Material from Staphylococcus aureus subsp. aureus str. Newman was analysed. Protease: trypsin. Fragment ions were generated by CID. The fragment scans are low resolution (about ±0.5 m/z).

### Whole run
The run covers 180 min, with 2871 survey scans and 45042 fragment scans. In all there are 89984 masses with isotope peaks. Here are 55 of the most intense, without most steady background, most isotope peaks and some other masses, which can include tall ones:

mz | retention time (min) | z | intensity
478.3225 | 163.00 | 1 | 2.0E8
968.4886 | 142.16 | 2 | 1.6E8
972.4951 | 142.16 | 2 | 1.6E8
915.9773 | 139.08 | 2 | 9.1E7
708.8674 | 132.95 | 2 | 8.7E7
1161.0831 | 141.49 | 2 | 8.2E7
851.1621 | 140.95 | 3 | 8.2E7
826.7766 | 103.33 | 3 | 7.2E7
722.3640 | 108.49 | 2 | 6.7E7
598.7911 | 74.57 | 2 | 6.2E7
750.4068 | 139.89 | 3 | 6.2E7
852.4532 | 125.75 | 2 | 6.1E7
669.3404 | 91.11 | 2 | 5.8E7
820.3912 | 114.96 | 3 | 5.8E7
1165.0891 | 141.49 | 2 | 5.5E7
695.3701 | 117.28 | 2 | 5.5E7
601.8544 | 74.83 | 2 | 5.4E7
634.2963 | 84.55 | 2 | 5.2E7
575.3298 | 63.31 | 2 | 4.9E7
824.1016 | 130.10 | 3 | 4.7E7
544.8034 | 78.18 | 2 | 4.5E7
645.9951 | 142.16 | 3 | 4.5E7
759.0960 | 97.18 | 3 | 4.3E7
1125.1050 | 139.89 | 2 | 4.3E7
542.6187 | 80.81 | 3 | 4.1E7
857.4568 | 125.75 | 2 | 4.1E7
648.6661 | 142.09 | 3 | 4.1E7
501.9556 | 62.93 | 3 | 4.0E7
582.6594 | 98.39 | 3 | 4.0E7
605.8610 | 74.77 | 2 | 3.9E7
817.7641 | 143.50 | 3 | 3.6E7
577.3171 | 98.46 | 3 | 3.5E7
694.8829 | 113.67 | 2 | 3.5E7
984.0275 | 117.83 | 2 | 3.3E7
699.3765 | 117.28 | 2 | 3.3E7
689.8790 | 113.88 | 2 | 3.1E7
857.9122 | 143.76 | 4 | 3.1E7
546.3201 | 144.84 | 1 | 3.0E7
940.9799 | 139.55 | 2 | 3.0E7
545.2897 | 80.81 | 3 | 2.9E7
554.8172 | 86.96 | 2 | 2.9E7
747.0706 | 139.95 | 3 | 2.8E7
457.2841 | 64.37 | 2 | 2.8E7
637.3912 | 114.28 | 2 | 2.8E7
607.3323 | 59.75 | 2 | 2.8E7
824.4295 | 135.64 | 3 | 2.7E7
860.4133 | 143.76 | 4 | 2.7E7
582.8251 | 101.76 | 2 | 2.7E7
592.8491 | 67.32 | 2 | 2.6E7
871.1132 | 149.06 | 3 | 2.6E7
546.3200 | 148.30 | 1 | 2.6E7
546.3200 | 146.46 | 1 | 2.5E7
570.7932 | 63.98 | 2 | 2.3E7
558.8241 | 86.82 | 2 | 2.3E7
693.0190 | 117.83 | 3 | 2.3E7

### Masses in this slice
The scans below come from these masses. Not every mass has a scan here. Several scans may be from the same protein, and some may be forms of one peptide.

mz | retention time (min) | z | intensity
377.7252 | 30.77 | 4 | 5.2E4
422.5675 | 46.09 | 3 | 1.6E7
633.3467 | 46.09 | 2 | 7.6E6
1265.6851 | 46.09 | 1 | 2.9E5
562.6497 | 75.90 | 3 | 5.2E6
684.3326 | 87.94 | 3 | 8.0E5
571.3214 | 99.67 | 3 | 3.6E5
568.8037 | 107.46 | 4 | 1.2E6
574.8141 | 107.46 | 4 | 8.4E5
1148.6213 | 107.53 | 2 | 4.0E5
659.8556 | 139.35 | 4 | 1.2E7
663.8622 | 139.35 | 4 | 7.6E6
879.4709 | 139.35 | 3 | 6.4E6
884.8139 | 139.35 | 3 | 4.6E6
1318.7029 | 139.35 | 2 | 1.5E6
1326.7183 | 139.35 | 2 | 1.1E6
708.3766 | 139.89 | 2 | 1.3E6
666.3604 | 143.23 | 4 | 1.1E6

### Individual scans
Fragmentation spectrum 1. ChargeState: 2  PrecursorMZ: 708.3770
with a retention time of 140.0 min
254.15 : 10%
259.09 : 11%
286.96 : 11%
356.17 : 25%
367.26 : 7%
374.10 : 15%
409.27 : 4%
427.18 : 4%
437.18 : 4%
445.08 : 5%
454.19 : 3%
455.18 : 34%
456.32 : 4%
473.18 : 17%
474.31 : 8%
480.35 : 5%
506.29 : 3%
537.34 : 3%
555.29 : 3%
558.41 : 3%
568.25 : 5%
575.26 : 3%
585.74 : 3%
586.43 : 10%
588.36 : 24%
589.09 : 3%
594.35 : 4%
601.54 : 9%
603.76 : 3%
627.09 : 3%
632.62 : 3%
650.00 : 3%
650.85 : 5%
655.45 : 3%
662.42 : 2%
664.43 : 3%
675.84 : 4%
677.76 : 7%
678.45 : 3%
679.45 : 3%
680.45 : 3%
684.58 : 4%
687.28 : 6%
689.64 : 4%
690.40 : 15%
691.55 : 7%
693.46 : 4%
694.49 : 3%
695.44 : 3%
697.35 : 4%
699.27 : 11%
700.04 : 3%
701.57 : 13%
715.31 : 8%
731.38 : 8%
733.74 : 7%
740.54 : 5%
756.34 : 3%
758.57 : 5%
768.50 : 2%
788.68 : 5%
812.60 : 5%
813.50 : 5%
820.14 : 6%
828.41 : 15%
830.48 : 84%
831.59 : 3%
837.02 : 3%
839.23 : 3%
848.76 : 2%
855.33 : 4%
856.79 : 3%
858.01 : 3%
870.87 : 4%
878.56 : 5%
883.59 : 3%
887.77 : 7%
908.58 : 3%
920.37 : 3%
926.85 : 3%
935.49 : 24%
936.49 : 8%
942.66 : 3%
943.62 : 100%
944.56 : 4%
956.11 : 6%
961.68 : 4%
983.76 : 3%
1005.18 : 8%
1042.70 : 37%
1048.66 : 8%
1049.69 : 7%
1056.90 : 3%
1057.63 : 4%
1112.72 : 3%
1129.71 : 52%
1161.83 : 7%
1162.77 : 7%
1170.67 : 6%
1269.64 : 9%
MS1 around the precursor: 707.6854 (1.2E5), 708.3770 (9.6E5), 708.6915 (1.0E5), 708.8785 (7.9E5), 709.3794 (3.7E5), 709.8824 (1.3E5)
Best hit: (+26)-EMSVLELNDLVK 85%
From: Large ribosomal subunit protein bL12 (rplL, A6QEJ2)
Fragment matches:
mz,ion
259.09,a2
286.96,b2
356.17,b3-H2O
374.10,b3
455.18,b4-H2O
473.18,b4
474.31,y4
568.25,b5-H2O
586.43,b5
588.36,y5
697.35,b6-H2O
699.27,prec-H2O++
701.57,y6
715.31,b6
828.41,b7
830.48,y7
831.59,y7 isotope
943.62,y8
944.56,y8 isotope
1042.70,y9
1057.63,b9
1129.71,y10
1170.67,b10
1269.64,b11

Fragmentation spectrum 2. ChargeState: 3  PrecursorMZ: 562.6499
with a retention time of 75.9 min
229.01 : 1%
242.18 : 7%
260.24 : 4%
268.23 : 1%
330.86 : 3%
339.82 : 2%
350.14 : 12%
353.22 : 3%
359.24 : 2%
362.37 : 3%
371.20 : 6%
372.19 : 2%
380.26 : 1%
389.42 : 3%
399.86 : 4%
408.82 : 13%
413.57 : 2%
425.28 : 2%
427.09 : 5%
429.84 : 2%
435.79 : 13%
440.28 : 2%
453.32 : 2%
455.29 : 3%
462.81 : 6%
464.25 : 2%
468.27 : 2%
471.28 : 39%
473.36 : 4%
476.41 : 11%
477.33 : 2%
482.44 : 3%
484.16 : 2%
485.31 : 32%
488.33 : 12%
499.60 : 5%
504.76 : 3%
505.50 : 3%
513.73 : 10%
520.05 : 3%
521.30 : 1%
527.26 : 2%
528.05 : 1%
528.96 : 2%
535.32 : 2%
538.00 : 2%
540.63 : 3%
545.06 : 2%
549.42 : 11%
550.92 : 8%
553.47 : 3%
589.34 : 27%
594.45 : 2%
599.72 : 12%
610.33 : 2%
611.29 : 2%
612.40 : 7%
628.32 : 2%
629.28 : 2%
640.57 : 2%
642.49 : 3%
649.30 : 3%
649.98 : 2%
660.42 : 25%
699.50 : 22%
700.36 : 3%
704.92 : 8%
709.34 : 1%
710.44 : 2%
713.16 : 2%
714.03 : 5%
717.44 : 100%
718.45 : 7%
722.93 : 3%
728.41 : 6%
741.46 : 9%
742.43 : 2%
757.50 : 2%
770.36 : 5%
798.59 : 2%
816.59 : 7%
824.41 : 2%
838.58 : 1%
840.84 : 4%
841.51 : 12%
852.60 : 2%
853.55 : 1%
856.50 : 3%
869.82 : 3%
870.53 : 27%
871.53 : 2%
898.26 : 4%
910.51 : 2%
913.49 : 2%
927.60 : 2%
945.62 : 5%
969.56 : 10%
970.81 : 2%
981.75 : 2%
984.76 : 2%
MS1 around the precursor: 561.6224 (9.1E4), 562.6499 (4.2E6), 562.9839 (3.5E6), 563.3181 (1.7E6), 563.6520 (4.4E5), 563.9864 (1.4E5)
Best hit: LKEQLEEVGATVEIK 50%; LKEQLEEVGATVELK 50%
These differ only by I and L, which have the same mass.
From: Large ribosomal subunit protein bL12 (rplL, A6QEJ2)
Fragment matches (best match):
mz,ion
260.24,y2
350.14,y7-H2O++
353.22,b3-H2O
408.82,y8++
435.79,b7++
471.28,y4-NH3 or a4
473.36,y9++
476.41,b8-H2O++
485.31,b8++
488.33,y4
513.73,b9++
549.42,b10++
589.34,y5
599.72,b11++
612.40,b5
660.42,y6
717.44,y7
718.45,y7 isotope
722.93,y13++
741.46,b6
742.43,b6 isotope
816.59,y8
870.53,b7
871.53,b7 isotope
945.62,y9
969.56,b8

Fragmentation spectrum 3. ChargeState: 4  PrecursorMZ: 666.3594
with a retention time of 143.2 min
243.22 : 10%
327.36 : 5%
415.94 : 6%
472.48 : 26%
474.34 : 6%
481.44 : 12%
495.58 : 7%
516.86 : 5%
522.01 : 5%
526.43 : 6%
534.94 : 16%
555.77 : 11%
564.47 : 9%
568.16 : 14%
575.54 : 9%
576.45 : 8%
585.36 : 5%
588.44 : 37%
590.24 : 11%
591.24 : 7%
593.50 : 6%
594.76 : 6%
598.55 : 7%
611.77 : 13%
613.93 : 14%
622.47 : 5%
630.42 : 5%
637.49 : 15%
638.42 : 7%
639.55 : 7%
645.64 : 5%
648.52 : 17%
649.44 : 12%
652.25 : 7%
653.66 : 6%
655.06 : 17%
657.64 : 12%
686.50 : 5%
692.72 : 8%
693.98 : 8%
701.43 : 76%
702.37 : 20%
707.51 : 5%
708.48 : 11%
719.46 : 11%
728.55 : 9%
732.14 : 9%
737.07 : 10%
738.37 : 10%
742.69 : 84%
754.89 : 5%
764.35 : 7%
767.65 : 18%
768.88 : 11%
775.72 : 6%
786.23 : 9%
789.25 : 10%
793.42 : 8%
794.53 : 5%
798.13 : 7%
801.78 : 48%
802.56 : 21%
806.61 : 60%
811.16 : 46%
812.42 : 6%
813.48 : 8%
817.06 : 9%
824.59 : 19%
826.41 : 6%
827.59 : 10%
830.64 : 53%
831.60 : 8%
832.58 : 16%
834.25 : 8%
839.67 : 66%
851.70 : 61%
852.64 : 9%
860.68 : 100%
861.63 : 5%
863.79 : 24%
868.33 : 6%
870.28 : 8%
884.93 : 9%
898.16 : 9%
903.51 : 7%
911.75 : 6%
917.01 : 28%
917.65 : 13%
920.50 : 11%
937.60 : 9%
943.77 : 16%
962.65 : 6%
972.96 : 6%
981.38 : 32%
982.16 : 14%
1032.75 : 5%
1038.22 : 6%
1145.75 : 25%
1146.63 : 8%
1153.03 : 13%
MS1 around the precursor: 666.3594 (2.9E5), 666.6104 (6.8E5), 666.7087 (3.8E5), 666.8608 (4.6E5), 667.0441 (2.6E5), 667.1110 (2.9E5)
Best hit: (+26)-ANHEQIIEAIKEMSVLELNDLVK 40%
From: Large ribosomal subunit protein bL12 (rplL, A6QEJ2), if the peptide is right
Fragment matches:
mz,ion
415.94,y7++
472.48,y8++ or b8-H2O++
474.34,y4
481.44,b8++
516.86,b9++
522.01,y9++
588.44,y5
637.49,b11++
701.43,y6 or b6-H2O
719.46,b6
767.65,b13++
806.61,b21+++
811.16,b14++
830.64,y7
831.60,y7 isotope
832.58,b7
839.67,b22+++
851.70,y15++
860.68,b15++
943.77,y8
981.38,b17++
1032.75,b9
1038.22,b18++
1145.75,b10
1146.63,b10 isotope
1153.03,b20++

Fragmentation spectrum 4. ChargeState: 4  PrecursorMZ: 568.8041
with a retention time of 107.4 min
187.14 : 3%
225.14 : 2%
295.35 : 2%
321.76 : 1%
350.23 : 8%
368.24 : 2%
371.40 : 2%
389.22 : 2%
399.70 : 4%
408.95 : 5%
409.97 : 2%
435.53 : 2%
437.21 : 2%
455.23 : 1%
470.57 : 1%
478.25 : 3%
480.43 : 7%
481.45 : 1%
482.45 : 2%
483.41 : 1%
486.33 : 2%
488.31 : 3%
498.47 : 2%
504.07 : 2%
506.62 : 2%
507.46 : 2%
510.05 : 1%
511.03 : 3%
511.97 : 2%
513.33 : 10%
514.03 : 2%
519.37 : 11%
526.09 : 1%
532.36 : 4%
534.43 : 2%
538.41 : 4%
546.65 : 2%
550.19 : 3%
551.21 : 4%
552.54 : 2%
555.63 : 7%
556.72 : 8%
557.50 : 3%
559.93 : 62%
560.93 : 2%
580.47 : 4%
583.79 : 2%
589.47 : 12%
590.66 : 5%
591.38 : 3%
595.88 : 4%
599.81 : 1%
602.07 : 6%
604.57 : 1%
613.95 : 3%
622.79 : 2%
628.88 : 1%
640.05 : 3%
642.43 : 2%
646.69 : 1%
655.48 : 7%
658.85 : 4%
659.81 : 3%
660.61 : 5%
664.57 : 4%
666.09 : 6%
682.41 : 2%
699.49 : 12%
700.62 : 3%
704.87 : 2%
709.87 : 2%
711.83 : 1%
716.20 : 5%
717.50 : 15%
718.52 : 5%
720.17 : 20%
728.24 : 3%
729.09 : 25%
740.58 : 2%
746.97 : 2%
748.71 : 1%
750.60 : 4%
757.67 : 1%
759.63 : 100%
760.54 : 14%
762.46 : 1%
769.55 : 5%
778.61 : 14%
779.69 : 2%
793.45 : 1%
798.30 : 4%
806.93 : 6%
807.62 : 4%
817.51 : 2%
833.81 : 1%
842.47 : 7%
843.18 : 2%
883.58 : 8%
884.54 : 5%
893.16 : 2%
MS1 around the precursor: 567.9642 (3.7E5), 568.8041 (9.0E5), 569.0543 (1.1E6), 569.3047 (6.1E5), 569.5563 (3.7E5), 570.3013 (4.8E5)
Best hit: EEAEKLKEQLEEVGATVEIK 50%; EEAEKLKEQLEEVGATVELK 50%
These differ only by I and L, which have the same mass.
From: Large ribosomal subunit protein bL12 (rplL, A6QEJ2)
Fragment matches (best match):
mz,ion
389.22,y3
488.31,y4
519.37,b13+++ or y14-H2O+++
589.47,y5
590.66,y5 isotope
660.61,y6
699.49,y7-H2O
717.50,y7
718.52,y7 isotope
720.17,b12-H2O++
729.09,b12++
778.61,b13++

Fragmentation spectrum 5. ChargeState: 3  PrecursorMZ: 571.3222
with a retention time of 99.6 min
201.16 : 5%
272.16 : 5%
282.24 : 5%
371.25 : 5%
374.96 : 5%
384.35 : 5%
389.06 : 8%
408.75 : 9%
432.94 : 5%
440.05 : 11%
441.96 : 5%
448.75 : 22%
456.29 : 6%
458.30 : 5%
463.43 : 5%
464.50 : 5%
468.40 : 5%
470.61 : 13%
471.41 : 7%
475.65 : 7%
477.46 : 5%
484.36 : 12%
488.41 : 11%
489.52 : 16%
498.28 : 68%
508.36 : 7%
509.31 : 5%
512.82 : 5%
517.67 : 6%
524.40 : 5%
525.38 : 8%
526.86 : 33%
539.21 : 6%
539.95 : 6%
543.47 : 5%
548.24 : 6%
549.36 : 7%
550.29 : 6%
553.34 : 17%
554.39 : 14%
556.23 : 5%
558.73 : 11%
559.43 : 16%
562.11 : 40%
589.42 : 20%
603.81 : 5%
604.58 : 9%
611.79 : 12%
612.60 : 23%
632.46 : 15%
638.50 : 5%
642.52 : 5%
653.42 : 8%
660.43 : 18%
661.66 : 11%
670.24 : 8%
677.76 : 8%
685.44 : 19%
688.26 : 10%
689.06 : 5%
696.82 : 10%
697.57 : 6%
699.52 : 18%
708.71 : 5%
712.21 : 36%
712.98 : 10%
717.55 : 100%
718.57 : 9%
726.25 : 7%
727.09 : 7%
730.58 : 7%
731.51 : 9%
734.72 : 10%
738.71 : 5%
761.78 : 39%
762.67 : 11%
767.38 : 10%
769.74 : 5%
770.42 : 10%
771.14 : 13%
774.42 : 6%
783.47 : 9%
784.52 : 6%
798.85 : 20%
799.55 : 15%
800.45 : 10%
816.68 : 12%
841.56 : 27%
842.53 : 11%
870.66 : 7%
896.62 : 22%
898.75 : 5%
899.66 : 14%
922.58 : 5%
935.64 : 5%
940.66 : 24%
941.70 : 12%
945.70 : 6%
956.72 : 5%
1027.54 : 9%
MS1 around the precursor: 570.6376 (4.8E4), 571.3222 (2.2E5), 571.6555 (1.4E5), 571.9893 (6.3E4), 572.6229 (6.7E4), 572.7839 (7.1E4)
Best hit: (+26)-LKEQLEEVGATVEIK 40%; (+26)-LKEQLEEVGATVELK 40%
These differ only by I and L, which have the same mass.
From: Large ribosomal subunit protein bL12 (rplL, A6QEJ2), if the peptide is right
Fragment matches (best match):
mz,ion
408.75,y8++
448.75,b7++
488.41,y4
489.52,b8-H2O++
498.28,b8++
508.36,b4-NH3
525.38,b4
526.86,b9++
562.11,b10++
589.42,y5
638.50,b5
660.43,y6
717.55,y7
718.57,y7 isotope
767.38,b6
783.47,b14++
816.68,y8
896.62,b7
945.70,y9

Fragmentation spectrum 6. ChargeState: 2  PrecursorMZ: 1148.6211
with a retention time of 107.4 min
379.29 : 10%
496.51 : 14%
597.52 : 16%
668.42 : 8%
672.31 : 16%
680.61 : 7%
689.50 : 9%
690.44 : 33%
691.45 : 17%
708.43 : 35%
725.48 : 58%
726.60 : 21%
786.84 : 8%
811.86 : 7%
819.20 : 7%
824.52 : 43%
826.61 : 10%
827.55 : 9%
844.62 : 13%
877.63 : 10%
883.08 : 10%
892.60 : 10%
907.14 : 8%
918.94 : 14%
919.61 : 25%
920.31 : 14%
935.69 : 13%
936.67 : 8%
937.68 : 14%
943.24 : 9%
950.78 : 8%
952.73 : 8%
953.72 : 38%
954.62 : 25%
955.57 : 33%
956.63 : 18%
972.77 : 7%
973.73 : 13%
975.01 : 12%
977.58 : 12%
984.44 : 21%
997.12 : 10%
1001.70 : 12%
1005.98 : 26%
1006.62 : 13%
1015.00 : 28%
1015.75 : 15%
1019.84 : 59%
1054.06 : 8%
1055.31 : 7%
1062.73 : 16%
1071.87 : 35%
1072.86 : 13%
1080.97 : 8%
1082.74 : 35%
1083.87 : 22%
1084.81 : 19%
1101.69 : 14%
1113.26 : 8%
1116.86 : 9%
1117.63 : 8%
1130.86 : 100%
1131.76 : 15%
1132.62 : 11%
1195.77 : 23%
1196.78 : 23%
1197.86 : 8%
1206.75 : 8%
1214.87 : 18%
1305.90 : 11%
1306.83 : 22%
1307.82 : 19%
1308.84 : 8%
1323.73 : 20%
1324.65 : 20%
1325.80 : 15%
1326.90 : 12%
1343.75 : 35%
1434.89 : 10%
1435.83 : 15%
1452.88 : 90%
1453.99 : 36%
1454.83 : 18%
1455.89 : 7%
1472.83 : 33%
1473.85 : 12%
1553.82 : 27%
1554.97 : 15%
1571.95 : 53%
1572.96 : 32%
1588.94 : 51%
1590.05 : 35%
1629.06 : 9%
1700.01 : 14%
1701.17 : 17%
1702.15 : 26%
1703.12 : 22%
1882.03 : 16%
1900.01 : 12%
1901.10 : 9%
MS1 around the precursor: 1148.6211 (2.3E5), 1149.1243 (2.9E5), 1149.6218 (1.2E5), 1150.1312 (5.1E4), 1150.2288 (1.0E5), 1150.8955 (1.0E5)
Best hit: EEAEK(+8)LK(+8)EQLEEVGATVEIK(+8) 50%; EEAEK(+8)LK(+8)EQLEEVGATVELK(+8) 50%
These differ only by I and L, which have the same mass.
From: Large ribosomal subunit protein bL12 (rplL, A6QEJ2)
Fragment matches (best match):
mz,ion
379.29,y3-H2O
496.51,y4
597.52,y5
668.42,y6
680.61,a6
690.44,b6-H2O
708.43,b6
725.48,y7
726.60,y7 isotope
824.52,y8
826.61,b7-H2O
844.62,b7
919.61,y16++
950.78,b17++
953.72,y9
954.62,y9 isotope
955.57,b8-H2O
973.73,b8
984.44,y17++
1019.84,y18++
1071.87,b19++
1082.74,y10
1083.87,y10 isotope
1101.69,b9
1195.77,y11
1214.87,b10
1306.83,y12-NH3
1307.82,y12-NH3 isotope
1323.73,y12
1324.65,y12 isotope
1343.75,b11
1434.89,y13-H2O
1435.83,y13-NH3
1452.88,y13
1453.99,y13 isotope
1472.83,b12
1473.85,b12 isotope
1553.82,b13-H2O
1554.97,b13-H2O isotope
1571.95,b13
1572.96,b13 isotope
1588.94,y14
1590.05,y14 isotope
1629.06,b14
1700.01,b15
1701.17,b15 isotope
1702.15,y15
1703.12,y15 isotope
1882.03,b17-H2O
1900.01,b17
1901.10,b17 isotope

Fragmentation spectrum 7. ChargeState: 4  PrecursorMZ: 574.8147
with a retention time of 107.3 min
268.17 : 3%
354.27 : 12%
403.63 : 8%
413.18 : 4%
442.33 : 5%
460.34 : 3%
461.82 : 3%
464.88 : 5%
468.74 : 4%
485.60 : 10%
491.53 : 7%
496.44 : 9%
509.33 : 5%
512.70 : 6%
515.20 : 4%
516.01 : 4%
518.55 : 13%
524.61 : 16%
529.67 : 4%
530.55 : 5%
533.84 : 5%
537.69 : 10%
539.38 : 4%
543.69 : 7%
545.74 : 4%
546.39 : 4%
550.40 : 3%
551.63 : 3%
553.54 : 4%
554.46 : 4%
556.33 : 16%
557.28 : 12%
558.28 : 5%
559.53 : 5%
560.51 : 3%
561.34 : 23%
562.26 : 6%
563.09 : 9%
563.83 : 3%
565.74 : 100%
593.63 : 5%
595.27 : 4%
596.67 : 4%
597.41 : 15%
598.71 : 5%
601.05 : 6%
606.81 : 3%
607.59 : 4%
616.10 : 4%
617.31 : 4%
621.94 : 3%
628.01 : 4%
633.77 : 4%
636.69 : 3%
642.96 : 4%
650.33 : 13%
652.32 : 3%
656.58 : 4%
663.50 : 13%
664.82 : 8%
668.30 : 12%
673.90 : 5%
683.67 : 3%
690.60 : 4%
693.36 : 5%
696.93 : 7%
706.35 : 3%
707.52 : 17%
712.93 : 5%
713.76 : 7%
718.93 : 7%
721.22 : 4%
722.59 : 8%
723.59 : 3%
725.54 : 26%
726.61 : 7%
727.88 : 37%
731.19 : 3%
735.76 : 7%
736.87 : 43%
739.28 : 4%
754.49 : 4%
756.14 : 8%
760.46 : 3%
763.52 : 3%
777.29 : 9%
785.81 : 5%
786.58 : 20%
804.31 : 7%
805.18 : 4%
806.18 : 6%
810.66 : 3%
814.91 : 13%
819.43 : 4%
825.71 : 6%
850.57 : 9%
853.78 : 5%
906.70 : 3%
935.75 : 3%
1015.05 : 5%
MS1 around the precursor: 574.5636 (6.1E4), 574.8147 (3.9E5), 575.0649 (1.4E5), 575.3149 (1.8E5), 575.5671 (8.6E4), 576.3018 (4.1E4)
Best hit: EEAEK(+8)LK(+8)EQLEEVGATVEIK(+8) 50%; EEAEK(+8)LK(+8)EQLEEVGATVELK(+8) 50%
These differ only by I and L, which have the same mass.
From: Large ribosomal subunit protein bL12 (rplL, A6QEJ2)
Fragment matches (best match):
mz,ion
496.44,y4
595.27,b5
597.41,y5
663.50,b11-H2O++
668.30,y6
707.52,y7-H2O
725.54,y7
726.61,y7 isotope
727.88,b12-H2O++
736.87,b12++
786.58,b13++
814.91,b14++
850.57,b15++

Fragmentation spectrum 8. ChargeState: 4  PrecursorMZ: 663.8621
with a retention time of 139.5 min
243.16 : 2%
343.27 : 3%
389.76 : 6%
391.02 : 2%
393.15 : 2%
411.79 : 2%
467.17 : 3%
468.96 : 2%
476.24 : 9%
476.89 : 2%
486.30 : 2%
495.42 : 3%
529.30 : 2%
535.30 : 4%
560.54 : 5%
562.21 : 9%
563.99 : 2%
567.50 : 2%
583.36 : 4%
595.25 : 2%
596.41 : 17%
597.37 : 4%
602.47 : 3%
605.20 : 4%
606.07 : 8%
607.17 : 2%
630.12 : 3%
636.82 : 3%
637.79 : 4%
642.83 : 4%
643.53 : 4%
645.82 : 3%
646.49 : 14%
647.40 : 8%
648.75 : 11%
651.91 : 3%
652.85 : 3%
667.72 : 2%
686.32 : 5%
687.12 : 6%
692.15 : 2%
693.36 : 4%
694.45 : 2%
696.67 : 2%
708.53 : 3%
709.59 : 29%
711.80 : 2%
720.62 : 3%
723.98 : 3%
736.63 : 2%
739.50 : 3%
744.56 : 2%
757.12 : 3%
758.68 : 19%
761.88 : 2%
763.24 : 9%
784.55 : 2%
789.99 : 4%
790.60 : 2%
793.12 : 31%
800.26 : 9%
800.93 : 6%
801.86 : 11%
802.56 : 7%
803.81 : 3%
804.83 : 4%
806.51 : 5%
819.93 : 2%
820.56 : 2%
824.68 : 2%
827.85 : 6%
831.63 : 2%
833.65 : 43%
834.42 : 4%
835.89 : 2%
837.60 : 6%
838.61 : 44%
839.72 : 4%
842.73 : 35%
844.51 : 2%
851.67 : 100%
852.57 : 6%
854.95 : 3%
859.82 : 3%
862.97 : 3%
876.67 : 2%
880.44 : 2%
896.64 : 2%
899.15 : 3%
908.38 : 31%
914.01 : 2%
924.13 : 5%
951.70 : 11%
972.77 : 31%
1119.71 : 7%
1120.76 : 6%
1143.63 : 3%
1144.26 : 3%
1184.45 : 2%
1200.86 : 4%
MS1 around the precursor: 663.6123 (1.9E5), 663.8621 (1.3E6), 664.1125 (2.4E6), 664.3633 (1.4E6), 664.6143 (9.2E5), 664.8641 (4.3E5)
Best hit: ANHEQIIEAIK(+8)EMSVLELNDLVK(+8) 99%
From: Large ribosomal subunit protein bL12 (rplL, A6QEJ2)
Fragment matches:
mz,ion
476.24,y8++
562.21,b15-H2O+++ or b5-H2O
596.41,y5
597.37,y5 isotope
606.07,b16+++
693.36,b6
694.45,b6 isotope
709.59,y6
758.68,b13++ or y13-H2O++
793.12,b14-H2O++
801.86,b14++
806.51,b7
820.56,y7-H2O
833.65,b22+++
838.61,y7
839.72,y7 isotope
842.73,b15-H2O++
851.67,b15++
908.38,b16++
924.13,y16++
951.70,y8
972.77,b17++
1119.71,b10

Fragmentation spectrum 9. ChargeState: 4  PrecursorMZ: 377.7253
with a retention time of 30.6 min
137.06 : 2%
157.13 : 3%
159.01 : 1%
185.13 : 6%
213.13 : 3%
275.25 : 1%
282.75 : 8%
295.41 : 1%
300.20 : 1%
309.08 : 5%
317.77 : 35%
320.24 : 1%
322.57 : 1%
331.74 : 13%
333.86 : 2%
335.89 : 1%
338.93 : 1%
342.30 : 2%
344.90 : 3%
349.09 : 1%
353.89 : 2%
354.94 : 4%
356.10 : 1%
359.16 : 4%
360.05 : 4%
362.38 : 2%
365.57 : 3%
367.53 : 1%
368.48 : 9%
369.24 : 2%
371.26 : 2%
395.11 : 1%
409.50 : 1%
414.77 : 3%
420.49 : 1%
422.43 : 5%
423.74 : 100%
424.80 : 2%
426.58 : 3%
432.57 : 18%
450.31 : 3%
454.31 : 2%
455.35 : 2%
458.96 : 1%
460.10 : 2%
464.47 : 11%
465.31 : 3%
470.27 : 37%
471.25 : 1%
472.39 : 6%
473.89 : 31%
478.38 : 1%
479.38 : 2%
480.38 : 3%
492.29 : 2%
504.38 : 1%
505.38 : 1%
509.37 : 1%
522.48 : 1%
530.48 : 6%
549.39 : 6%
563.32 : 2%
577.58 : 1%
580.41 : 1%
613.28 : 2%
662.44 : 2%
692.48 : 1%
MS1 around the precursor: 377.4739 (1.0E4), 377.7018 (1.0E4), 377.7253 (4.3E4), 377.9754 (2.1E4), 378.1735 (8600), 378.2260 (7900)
Best hit: VIK(+8)EALPK(+8)EEAEK(+8) 99%
From: Large ribosomal subunit protein bL12 (rplL, A6QEJ2)
Fragment matches:
mz,ion
185.13,a2
213.13,b2
331.74,b6++
423.74,y7++
432.57,y11+++
464.47,y12-H2O+++
470.27,y12+++
480.38,y8++
549.39,b5

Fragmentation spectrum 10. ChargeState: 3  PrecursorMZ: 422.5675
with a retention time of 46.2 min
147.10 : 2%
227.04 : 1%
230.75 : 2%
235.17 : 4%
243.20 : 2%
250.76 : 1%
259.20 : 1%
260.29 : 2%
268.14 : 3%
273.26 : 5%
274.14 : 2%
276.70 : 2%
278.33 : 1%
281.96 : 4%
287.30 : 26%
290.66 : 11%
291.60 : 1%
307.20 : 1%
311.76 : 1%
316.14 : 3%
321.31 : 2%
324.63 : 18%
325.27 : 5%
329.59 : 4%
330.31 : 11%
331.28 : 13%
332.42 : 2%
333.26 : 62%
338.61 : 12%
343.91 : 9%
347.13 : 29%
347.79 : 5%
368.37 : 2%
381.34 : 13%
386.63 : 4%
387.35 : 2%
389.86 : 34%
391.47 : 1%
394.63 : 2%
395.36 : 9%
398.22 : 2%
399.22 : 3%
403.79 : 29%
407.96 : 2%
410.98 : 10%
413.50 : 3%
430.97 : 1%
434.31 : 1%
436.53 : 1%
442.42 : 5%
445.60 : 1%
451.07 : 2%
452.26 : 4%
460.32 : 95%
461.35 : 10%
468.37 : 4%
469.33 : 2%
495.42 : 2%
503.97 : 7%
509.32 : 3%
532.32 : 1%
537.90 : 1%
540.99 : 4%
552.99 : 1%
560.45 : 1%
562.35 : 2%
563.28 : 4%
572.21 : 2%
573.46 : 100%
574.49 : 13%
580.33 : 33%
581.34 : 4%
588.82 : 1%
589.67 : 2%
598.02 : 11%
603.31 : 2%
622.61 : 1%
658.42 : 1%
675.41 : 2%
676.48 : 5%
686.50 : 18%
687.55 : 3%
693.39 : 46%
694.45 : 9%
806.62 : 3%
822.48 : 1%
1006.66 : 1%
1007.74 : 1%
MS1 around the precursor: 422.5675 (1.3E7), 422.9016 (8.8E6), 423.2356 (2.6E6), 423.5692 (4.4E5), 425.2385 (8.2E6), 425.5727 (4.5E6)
Best hit: ANHEQIIEAIK 99%
From: Large ribosomal subunit protein bL12 (rplL, A6QEJ2)
Fragment matches:
mz,ion
243.20,y2-NH3
260.29,y2
287.30,y5++
290.66,b5++
331.28,y3
338.61,b6-H2O++ or b6-NH3++
343.91,y6++
347.13,b6++
403.79,b7++
407.96,y7++
452.26,b4
460.32,y4
461.35,y4 isotope
468.37,b8++
503.97,b9++
540.99,y9++
563.28,b5-NH3
573.46,y5
574.49,y5 isotope
580.33,b5
581.34,b5 isotope
598.02,y10++
675.41,b6-H2O
686.50,y6
687.55,y6 isotope
693.39,b6
694.45,b6 isotope

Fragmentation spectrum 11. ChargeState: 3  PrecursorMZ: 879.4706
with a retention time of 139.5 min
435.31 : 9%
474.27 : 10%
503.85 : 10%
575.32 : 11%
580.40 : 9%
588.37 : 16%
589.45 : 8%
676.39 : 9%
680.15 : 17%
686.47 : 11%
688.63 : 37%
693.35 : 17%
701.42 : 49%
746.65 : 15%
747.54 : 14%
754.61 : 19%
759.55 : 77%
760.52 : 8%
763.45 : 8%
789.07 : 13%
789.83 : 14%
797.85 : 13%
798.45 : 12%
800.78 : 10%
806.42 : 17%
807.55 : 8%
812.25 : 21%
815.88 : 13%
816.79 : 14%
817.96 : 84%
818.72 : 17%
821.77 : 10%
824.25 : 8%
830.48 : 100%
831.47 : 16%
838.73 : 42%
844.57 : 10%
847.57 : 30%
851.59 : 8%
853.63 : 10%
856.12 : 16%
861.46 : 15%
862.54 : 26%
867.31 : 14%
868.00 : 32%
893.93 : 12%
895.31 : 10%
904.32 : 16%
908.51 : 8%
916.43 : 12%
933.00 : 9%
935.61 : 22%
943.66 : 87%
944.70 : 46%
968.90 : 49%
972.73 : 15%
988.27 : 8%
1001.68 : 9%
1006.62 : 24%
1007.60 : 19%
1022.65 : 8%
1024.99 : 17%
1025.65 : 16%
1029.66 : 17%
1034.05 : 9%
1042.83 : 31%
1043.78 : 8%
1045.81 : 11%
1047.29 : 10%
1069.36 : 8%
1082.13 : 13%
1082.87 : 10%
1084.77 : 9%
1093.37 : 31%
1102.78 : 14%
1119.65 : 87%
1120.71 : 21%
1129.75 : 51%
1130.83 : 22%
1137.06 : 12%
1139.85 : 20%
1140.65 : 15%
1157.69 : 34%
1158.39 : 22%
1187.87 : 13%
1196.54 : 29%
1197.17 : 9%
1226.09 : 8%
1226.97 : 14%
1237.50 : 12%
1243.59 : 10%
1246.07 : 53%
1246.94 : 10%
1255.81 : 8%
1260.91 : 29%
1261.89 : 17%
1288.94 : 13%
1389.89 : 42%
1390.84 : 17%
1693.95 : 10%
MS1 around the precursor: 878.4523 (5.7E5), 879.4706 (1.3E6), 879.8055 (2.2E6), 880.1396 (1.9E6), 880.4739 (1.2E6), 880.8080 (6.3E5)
Relative to scan 8, this peptide measures about 16.03 Da lighter. Shared peaks include scan 8's b6 and b10. Shifted by that mass, divided by the ion's charge: scan 8's y16++ to 916.43.
Best hit: ANHEQIIEAIKEMSVLELNDLVK 99%
From: Large ribosomal subunit protein bL12 (rplL, A6QEJ2)
Fragment matches:
mz,ion
435.31,b4-NH3
474.27,y4
503.85,b9++
580.40,b5
588.37,y5
589.45,y5 isotope
676.39,b6-NH3
680.15,b12-H2O++
693.35,b6
701.42,y6
754.61,b13++
759.55,y13++
789.07,b14-H2O++
817.96,y21+++
830.48,y7
831.47,y7 isotope
838.73,b15-H2O++
847.57,b15++
851.59,y15++
904.32,b16++
916.43,y16++
935.61,b8
943.66,y8
944.70,y8 isotope
968.90,b17++
972.73,y17++
1006.62,b9
1007.60,b9 isotope
1042.83,y9
1043.78,y9 isotope
1082.13,b19++
1093.37,y19++
1119.65,b10
1120.71,b10 isotope
1129.75,y10
1130.83,y10 isotope
1139.85,b20++
1157.69,y20++
1196.54,b21++
1226.09,y21++
1246.07,b22++
1260.91,y11
1261.89,y11 isotope
1389.89,y12
1390.84,y12 isotope
1693.95,b15

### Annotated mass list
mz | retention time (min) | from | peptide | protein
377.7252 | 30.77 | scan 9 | VIK(+8)EALPK(+8)EEAEK(+8) | rplL
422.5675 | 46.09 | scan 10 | ANHEQIIEAIK | rplL
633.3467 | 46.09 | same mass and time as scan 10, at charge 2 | ANHEQIIEAIK | rplL
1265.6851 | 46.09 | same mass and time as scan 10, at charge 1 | ANHEQIIEAIK | rplL
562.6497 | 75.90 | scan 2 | LKEQLEEVGATVEIK (I or L uncertain) | rplL
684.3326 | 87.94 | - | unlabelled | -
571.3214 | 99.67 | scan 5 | (+26)-LKEQLEEVGATVEIK (only a guess) | rplL, if the peptide is right
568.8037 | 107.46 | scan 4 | EEAEKLKEQLEEVGATVEIK (I or L uncertain) | rplL
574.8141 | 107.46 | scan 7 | EEAEK(+8)LK(+8)EQLEEVGATVEIK(+8) (I or L uncertain) | rplL
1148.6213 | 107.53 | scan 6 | EEAEK(+8)LK(+8)EQLEEVGATVEIK(+8) (I or L uncertain) | rplL
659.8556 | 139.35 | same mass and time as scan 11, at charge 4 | ANHEQIIEAIKEMSVLELNDLVK | rplL
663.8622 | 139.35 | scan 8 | ANHEQIIEAIK(+8)EMSVLELNDLVK(+8) | rplL
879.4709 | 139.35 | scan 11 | ANHEQIIEAIKEMSVLELNDLVK | rplL
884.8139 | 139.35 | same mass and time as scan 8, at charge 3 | ANHEQIIEAIK(+8)EMSVLELNDLVK(+8) | rplL
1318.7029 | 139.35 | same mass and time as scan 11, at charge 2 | ANHEQIIEAIKEMSVLELNDLVK | rplL
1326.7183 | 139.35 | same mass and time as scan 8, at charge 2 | ANHEQIIEAIK(+8)EMSVLELNDLVK(+8) | rplL
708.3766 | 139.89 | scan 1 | (+26)-EMSVLELNDLVK | rplL
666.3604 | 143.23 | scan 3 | (+26)-ANHEQIIEAIKEMSVLELNDLVK (only a guess) | rplL, if the peptide is right

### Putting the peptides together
- Scans 1, 2, 4, 6, 7, 8, 9, 10 and 11: 6 peptides of Large ribosomal subunit protein bL12 (rplL, A6QEJ2). These scans cover residues 2-24 and 95-122 of its 122 residues. Scans 3 and 5 may belong here too.